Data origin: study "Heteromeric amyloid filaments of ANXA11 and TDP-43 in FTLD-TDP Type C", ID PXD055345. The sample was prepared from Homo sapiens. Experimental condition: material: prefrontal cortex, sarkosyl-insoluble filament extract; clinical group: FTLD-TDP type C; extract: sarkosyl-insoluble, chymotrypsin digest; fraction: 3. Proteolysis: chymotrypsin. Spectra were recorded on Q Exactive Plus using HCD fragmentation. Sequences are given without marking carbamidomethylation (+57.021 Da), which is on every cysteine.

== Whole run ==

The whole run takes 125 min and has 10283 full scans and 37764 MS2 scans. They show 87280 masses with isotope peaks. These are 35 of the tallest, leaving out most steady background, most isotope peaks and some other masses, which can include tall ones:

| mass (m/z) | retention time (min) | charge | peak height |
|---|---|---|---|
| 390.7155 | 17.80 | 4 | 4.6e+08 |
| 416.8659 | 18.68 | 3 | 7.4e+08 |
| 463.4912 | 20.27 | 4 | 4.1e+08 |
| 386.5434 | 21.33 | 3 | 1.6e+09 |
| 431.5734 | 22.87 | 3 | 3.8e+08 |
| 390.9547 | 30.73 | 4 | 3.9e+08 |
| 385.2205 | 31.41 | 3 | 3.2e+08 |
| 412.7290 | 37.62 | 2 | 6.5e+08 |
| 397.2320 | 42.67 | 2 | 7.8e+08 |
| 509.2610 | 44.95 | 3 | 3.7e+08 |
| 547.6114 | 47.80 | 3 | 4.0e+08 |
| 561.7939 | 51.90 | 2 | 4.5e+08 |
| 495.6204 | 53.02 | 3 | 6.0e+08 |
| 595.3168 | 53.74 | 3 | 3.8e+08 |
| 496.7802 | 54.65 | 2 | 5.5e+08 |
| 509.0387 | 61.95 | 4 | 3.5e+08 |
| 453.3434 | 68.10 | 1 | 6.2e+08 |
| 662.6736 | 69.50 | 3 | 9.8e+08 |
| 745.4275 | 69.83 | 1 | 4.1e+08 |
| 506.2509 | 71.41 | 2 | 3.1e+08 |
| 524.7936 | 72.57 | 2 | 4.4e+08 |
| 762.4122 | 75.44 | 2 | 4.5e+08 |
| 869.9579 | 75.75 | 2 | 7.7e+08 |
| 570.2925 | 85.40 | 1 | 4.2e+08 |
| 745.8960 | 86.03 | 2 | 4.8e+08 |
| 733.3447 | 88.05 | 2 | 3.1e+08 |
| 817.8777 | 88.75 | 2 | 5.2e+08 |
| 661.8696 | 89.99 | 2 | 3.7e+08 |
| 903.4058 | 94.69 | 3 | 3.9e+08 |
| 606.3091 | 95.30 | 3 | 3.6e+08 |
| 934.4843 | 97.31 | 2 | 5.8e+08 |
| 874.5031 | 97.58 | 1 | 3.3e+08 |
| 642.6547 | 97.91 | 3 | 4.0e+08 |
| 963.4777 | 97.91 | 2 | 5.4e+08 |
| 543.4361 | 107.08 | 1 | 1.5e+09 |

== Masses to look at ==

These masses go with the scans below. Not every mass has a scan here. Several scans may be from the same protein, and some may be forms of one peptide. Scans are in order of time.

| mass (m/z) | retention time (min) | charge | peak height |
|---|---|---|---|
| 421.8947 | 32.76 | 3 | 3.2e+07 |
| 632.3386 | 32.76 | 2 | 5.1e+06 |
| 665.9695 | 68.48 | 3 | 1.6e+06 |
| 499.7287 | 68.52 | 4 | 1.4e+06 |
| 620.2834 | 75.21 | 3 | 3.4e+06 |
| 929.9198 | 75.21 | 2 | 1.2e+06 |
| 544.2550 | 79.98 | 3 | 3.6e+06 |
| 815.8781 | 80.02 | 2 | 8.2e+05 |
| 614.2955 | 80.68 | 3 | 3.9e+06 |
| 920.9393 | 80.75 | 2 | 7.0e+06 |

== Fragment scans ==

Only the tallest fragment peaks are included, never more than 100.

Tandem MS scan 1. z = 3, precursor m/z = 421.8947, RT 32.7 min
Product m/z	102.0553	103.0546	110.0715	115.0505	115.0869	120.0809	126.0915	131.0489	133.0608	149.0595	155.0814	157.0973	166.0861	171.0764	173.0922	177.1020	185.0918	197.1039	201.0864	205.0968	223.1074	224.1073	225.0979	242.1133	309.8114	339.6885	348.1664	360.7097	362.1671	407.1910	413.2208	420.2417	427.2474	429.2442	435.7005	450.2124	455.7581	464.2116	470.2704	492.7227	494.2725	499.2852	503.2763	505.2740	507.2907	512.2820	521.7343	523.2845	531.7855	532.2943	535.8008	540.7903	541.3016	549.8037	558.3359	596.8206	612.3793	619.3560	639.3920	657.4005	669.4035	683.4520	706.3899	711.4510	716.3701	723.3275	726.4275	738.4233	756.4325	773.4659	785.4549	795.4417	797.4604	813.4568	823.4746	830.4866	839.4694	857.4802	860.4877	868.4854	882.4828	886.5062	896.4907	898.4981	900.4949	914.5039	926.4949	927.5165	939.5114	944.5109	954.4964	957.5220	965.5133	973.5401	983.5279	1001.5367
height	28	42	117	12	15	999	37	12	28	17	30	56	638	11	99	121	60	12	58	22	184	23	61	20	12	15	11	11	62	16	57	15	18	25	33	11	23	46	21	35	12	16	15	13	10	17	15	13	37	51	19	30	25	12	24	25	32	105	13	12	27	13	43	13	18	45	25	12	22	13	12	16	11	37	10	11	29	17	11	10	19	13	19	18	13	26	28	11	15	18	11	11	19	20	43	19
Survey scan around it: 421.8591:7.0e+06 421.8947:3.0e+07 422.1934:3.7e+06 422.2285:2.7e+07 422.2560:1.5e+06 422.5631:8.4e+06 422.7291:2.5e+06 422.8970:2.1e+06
Top candidate: AELRAKSTPSGF
Confidence in the match: very high
Other possibilities: nothing close
Source protein: Creatine kinase B-type (CKB, P12277)
Annotation: 166.0861 = y1 +F, 223.1074 = y2 +G, 407.1910 = y4 +PS, 532.2943 = y10^2+, 596.8206 = y11^2+ +E, 201.0864 = b2 +AE, 470.2704 = b4 +LR, 541.3016 = b5 +A, 669.4035 = b6 +K, 756.4325 = b7 +S, 857.4802 = b8 +T, 429.2442 = b8^2+, 549.8037 = b11^2+ +PSG, 205.0968 = y2-H2O, 523.2845 = y10-H2O^2+, 738.4233 = b7-H2O, 839.4694 = b8-H2O, 420.2417 = b8-H2O^2+, 512.2820 = b10-H2O^2+, 540.7903 = b11-H2O^2+, 173.0922 = a2, 157.0973 = int PS-CO, 185.0918 = int PS, 242.1133 = int PSG, 102.0553 = immonium E, 120.0809 = immonium F

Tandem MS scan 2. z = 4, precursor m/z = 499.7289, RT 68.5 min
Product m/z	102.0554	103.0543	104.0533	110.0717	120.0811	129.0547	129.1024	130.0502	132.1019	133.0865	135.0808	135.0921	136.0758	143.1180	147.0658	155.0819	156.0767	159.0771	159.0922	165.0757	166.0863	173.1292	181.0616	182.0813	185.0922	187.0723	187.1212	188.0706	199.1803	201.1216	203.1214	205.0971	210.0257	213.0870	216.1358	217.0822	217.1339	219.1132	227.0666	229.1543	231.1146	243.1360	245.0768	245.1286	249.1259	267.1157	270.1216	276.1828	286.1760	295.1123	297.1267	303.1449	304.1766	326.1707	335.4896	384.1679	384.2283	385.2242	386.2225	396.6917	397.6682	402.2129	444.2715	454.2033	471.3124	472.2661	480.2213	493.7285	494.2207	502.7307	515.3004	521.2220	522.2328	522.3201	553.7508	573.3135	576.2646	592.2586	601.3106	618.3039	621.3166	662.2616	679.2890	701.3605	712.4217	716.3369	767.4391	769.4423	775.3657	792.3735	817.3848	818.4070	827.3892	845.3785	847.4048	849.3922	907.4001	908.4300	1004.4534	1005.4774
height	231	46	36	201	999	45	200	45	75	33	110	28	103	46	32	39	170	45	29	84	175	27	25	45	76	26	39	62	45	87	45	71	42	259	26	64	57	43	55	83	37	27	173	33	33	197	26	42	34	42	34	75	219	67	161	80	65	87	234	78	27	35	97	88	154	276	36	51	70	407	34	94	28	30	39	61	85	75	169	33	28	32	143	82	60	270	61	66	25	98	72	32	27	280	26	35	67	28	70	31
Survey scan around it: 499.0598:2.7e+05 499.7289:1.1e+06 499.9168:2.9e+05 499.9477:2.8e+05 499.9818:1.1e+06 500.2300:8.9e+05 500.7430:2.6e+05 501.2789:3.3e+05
Top candidate: RFPAEDEFPDLSAHNNH
Confidence in the match: very high
Other possibilities: nothing close
Source protein: Creatine kinase B-type (CKB, P12277)
Annotation: 156.0767 = y1 +H, 270.1216 = y2 +N, 521.2220 = y4 +HN, 592.2586 = y5 +A, 679.2890 = y6 +S, 792.3735 = y7 +L, 396.6917 = y7^2+, 907.4001 = y8 +D, 454.2033 = y8^2+, 1004.4534 = y9 +P, 502.7307 = y9^2+, 335.4896 = y9^3+, 576.2646 = y10^2+ +F, 304.1766 = b2 +RF, 472.2661 = b4 +PA, 601.3106 = b5 +E, 716.3369 = b6 +D, 845.3785 = b7 +E, 662.2616 = y6-NH3, 493.7285 = y9-H2O^2+, 494.2207 = y9-NH3^2+, 276.1828 = a2, 444.2715 = a4, 573.3135 = a5, 817.3848 = a7, 159.0771 = int SA, 173.1292 = int LS-CO, 185.0922 = int PD-CO, 201.1216 = int LS, 213.0870 = int PD, 217.0822 = int ED-CO, 217.1339 = int FP-CO, 227.0666 = int ED-H2O, 245.0768 = int ED, 245.1286 = int FP, 326.1707 = int PDL, 102.0554 = immonium E, 110.0717 = immonium H, 120.0811 = immonium F

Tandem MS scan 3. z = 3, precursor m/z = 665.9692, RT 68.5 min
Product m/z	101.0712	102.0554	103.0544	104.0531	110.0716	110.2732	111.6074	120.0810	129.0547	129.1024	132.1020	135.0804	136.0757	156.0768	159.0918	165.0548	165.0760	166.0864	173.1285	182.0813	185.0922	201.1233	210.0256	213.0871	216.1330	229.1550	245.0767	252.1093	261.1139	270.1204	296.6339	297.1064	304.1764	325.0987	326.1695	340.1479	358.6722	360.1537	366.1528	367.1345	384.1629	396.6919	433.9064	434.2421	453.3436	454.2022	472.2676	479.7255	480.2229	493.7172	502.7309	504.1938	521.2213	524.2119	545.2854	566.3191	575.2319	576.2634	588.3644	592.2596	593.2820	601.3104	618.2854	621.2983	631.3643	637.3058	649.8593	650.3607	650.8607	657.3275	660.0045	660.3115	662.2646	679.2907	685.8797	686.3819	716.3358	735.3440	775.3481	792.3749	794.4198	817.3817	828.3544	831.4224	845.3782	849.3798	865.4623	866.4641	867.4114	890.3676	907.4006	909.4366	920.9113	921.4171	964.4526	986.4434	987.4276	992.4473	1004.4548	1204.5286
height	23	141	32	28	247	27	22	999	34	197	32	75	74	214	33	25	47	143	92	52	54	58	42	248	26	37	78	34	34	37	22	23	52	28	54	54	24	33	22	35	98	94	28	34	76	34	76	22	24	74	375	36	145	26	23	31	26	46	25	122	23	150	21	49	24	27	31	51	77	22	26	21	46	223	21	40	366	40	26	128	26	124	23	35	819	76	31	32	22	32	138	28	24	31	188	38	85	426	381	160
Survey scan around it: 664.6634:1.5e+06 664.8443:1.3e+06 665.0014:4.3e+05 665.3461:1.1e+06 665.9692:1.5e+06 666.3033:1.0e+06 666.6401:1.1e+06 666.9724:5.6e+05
The same neutral mass as scan 2, in a different charge state and at about the same time. Shared peaks include scan 2's y6, y7, y7^2+, y8, y8^2+, y9, y9^2+ and y10^2+.
Top candidate: RFPAEDEFPDLSAHNNH
Confidence in the match: very high
Other possibilities: nothing close
Source protein: Creatine kinase B-type (CKB, P12277)
Annotation: 156.0768 = y1 +H, 270.1204 = y2 +N, 384.1629 = y3 +N, 521.2213 = y4 +H, 261.1139 = y4^2+, 592.2596 = y5 +A, 296.6339 = y5^2+, 679.2907 = y6 +S, 340.1479 = y6^2+, 792.3749 = y7 +L, 396.6919 = y7^2+, 907.4006 = y8 +D, 454.2022 = y8^2+, 1004.4548 = y9 +P, 502.7309 = y9^2+, 576.2634 = y10^2+ +F, 304.1764 = b2 +RF, 472.2676 = b4 +PA, 601.3104 = b5 +E, 716.3358 = b6 +D, 358.6722 = b6^2+, 845.3782 = b7 +E, 992.4473 = b8 +F, 1204.5286 = b10 +PD, 920.9113 = b16^2+, 252.1093 = y2-H2O, 366.1528 = y3-H2O, 367.1345 = y3-NH3, 504.1938 = y4-NH3, 575.2319 = y5-NH3, 662.2646 = y6-NH3, 775.3481 = y7-NH3, 890.3676 = y8-NH3, 986.4434 = y9-H2O, 987.4276 = y9-NH3, 828.3544 = b7-NH3, 817.3817 = a7, 964.4526 = a8, 173.1285 = int LS-CO, 185.0922 = int PD-CO, 201.1233 = int LS, 213.0871 = int PD, 245.0767 = int ED, 326.1695 = int PDL, 360.1537 = int FPD, 621.2983 = int PDLSAH, 102.0554 = immonium E, 110.0716 = immonium H, 120.0810 = immonium F, 921.4171 = b16^2+ 13C

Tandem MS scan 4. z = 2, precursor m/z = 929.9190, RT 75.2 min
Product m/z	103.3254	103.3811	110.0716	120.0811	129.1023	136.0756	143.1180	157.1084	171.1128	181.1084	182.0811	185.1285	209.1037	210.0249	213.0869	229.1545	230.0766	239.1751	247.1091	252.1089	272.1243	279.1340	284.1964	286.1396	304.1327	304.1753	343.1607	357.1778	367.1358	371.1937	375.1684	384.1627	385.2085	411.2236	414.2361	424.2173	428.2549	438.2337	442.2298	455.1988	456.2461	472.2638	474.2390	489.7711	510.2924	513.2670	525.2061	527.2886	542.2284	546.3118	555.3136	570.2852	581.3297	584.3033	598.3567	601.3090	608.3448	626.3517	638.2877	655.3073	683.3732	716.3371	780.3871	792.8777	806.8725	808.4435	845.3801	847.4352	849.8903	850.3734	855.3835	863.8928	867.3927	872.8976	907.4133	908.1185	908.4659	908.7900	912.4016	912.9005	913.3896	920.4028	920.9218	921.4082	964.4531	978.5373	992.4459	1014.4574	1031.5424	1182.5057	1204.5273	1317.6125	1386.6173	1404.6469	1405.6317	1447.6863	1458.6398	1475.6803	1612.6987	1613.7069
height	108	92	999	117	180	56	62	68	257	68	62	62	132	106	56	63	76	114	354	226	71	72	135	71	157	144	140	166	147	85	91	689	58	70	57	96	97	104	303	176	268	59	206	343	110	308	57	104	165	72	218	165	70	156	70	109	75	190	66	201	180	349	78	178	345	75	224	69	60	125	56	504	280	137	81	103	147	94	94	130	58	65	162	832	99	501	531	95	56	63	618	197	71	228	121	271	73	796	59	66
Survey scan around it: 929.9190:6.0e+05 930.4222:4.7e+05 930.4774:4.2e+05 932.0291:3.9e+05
Compared with scan 3, the neutral mass is about 137.06 Da lighter. Shared peaks include scan 3's b2, b4, b5, b6, b7, b8 and b10. Shifted by that mass: that scan's y4 to 384.1627 (y3 here), y5 to 455.1988 (y4 here), y6 to 542.2284 (y5 here), y7 to 655.3073 (y6 here), y9 to 867.3927 (y8 here).
Top candidate: RFPAEDEFPDLSAHNN
Confidence in the match: very high
Other possibilities: nothing close
Source protein: Creatine kinase B-type (CKB, P12277)
Annotation: 384.1627 = y3 +HNN, 455.1988 = y4 +A, 542.2284 = y5 +S, 655.3073 = y6 +L, 867.3927 = y8 +PD, 1014.4574 = y9 +F, 304.1753 = b2 +RF, 472.2638 = b4 +PA, 601.3090 = b5 +E, 716.3371 = b6 +D, 845.3801 = b7 +E, 992.4459 = b8 +F, 1204.5273 = b10 +PD, 1317.6125 = b11 +L, 1404.6469 = b12 +S, 1475.6803 = b13 +A, 806.8725 = b14^2+ +H, 863.8928 = b15^2+ +N, 230.0766 = y2-NH3, 367.1358 = y3-NH3, 525.2061 = y5-NH3, 638.2877 = y6-NH3, 850.3734 = y8-NH3, 1386.6173 = b12-H2O, 855.3835 = b15-NH3^2+, 964.4531 = a8, 1447.6863 = a13, 920.9218 = precursor-H2O^2+, 921.4082 = precursor-NH3^2+, 181.1084 = int AH-CO, 209.1037 = int AH, 213.0869 = int PD, 252.1089 = int HN, 110.0716 = immonium H, 120.0811 = immonium F

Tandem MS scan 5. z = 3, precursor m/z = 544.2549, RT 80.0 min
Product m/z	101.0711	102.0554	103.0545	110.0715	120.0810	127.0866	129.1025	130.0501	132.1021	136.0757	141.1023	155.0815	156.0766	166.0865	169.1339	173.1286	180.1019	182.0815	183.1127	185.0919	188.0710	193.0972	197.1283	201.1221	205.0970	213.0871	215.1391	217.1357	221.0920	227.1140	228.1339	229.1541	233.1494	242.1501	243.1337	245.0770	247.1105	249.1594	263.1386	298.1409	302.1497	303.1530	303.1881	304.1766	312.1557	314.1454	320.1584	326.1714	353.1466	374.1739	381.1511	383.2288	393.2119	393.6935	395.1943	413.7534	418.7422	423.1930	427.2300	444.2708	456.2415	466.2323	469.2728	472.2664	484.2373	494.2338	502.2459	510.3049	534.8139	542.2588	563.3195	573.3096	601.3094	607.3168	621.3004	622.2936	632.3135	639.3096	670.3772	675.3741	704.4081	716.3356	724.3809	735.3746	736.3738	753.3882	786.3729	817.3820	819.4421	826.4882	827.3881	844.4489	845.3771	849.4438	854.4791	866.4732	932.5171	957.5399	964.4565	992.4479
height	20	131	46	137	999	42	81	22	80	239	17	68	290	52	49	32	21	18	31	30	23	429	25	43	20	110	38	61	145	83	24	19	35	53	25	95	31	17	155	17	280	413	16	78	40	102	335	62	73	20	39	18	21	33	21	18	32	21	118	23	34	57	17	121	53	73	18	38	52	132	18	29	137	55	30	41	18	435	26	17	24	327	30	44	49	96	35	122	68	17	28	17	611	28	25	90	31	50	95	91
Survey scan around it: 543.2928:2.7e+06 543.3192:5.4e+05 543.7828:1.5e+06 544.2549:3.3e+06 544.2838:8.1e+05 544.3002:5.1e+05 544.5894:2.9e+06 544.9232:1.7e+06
Relative to scan 4, the neutral mass is about 228.08 Da lighter. The peaks in common include that scan's b2, b4, b5, b6, b7 and b8. Moved by the same mass: scan 4's y3 to 156.0766 (y1 here), y4 to 227.1140 (y2 here), y5 to 314.1454 (y3 here), y6 to 427.2300 (y4 here), y8 to 639.3096 (y6 here).
Top candidate: RFPAEDEFPDLSAH
Confidence in the match: very high
Other possibilities: nothing close
Source protein: Creatine kinase B-type (CKB, P12277)
Annotation: 156.0766 = y1 +H, 227.1140 = y2 +A, 314.1454 = y3 +S, 427.2300 = y4 +L, 542.2588 = y5 +D, 639.3096 = y6 +P, 320.1584 = y6^2+, 786.3729 = y7 +F, 393.6935 = y7^2+, 304.1766 = b2 +RF, 472.2664 = b4 +PA, 601.3094 = b5 +E, 716.3356 = b6 +D, 845.3771 = b7 +E, 423.1930 = b7^2+, 992.4479 = b8 +F, 621.3004 = y6-H2O, 444.2708 = a4, 817.3820 = a7, 964.4565 = a8, 173.1286 = int LS-CO, 183.1127 = int LS-H2O, 185.0919 = int PD-CO, 201.1221 = int LS, 213.0871 = int PD, 245.0770 = int ED, 298.1409 = int PAE, 326.1714 = int PDL, 374.1739 = int EFP, 484.2373 = int PDLSA, 102.0554 = immonium E, 110.0715 = immonium H, 120.0810 = immonium F

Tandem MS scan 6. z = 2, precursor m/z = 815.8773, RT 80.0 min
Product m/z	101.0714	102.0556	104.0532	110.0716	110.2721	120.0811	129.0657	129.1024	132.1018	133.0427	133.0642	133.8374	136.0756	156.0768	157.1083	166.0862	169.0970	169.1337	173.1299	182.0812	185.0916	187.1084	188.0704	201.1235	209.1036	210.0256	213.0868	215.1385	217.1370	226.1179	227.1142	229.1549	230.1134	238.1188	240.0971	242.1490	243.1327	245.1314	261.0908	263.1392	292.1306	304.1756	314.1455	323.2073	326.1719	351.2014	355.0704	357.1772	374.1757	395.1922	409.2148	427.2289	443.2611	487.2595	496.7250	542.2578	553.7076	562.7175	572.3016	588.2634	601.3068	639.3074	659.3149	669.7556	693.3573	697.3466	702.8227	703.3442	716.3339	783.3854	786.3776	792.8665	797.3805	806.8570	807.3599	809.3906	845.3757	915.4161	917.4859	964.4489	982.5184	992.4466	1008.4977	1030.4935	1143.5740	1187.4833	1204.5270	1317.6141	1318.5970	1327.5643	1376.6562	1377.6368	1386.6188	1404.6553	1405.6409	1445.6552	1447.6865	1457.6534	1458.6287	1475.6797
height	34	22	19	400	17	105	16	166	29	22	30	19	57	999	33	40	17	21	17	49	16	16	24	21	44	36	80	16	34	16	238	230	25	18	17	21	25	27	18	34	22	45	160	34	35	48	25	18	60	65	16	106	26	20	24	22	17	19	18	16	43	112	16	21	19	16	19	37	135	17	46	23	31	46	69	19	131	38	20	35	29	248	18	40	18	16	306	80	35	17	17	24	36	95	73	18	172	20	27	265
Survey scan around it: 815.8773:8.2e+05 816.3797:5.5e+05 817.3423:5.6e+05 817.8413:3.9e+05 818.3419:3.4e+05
The same neutral mass as scan 5, in a different charge state and at about the same time. Shared peaks include that scan's b8, y1, y2, y3, y4, y5, y6 and y7.
Top candidate: RFPAEDEFPDLSAH
Confidence in the match: very high
Other possibilities: nothing close
Source protein: Creatine kinase B-type (CKB, P12277)
Annotation: 156.0768 = y1 +H, 227.1142 = y2 +A, 314.1455 = y3 +S, 427.2289 = y4 +L, 542.2578 = y5 +D, 639.3074 = y6 +P, 786.3776 = y7 +F, 915.4161 = y8 +E, 1327.5643 = y12, 304.1756 = b2 +RF, 601.3068 = b5 +PAE, 716.3339 = b6 +D, 845.3757 = b7 +E, 992.4466 = b8 +F, 496.7250 = b8^2+, 1204.5270 = b10 +PD, 1317.6141 = b11 +L, 659.3149 = b11^2+, 1404.6553 = b12 +S, 702.8227 = b12^2+, 1475.6797 = b13 +A, 209.1036 = y2-H2O, 409.2148 = y4-H2O, 1187.4833 = b10-NH3, 1386.6188 = b12-H2O, 1457.6534 = b13-H2O, 964.4489 = a8, 1447.6865 = a13, 807.3599 = precursor-NH3^2+, 169.0970 = int PA, 173.1299 = int LS-CO, 185.0916 = int PD-CO, 201.1235 = int LS, 213.0868 = int PD, 326.1719 = int PDL, 102.0556 = immonium E, 110.0716 = immonium H, 120.0811 = immonium F

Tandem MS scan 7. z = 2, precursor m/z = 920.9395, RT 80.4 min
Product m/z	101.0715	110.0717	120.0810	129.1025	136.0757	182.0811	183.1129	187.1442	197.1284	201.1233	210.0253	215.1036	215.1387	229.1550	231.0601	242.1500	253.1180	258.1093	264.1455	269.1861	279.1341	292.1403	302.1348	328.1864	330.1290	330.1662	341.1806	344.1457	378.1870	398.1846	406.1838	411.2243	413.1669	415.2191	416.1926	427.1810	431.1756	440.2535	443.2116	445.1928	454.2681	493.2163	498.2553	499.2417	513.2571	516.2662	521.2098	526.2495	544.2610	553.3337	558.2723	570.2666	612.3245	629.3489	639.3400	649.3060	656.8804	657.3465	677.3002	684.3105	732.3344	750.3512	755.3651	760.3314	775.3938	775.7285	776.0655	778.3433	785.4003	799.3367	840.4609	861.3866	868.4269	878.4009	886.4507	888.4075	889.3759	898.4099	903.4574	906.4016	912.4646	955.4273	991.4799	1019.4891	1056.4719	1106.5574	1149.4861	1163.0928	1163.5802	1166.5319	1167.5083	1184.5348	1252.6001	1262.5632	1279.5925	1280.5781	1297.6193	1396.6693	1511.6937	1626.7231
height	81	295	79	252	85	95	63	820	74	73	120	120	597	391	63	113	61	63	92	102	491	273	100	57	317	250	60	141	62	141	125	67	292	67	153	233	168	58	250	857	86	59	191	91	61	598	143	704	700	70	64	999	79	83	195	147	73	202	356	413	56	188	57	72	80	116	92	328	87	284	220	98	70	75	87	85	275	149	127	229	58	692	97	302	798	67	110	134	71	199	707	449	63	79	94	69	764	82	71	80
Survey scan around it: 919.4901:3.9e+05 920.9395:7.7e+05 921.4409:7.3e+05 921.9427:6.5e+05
Top candidate: TLDDVIQTGVDNPGHPY
Confidence in the match: very high
Other possibilities: nothing close
Source protein: Creatine kinase B-type (CKB, P12277)
Annotation: 182.0811 = y1 +Y, 279.1341 = y2 +P, 416.1926 = y3 +H, 570.2666 = y5 +PG, 684.3105 = y6 +N, 799.3367 = y7 +D, 898.4099 = y8 +V, 955.4273 = y9 +G, 1056.4719 = y10 +T, 1184.5348 = y11 +Q, 1297.6193 = y12 +I, 649.3060 = y12^2+, 215.1387 = b2 +TL, 330.1662 = b3 +D, 445.1928 = b4 +D, 544.2610 = b5 +V, 657.3465 = b6 +I, 785.4003 = b7 +Q, 886.4507 = b8 +T, 398.1846 = y3-H2O, 1166.5319 = y11-H2O, 1167.5083 = y11-NH3, 197.1284 = b2-H2O, 427.1810 = b4-H2O, 526.2495 = b5-H2O, 639.3400 = b6-H2O, 187.1442 = a2, 516.2662 = a5, 629.3489 = a6, 215.1036 = int DV, 231.0601 = int DD, 242.1500 = int IQ, 292.1403 = int PGH, 328.1864 = int DVI, 330.1290 = int DDV, 344.1457 = int LDD, 406.1838 = int NPGH, 443.2116 = int LDDV, 101.0715 = immonium Q, 110.0717 = immonium H, 136.0757 = immonium Y

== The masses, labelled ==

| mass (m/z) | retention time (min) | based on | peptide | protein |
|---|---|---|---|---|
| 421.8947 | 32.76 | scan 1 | AELRAKSTPSGF | CKB |
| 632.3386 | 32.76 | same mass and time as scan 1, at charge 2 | AELRAKSTPSGF | CKB |
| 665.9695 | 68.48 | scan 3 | RFPAEDEFPDLSAHNNH | CKB |
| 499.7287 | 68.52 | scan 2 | RFPAEDEFPDLSAHNNH | CKB |
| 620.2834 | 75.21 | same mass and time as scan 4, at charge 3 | RFPAEDEFPDLSAHNN | CKB |
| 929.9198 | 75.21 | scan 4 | RFPAEDEFPDLSAHNN | CKB |
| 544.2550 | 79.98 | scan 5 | RFPAEDEFPDLSAH | CKB |
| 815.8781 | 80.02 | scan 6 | RFPAEDEFPDLSAH | CKB |
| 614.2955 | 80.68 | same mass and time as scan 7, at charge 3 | TLDDVIQTGVDNPGHPY | CKB |
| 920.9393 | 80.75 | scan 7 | TLDDVIQTGVDNPGHPY | CKB |

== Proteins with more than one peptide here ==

- Scans 1, 2, 3, 4, 5, 6 and 7: 5 peptides of Creatine kinase B-type (CKB, P12277). These scans cover residues 13-29 and 40-68 of its 381 residues.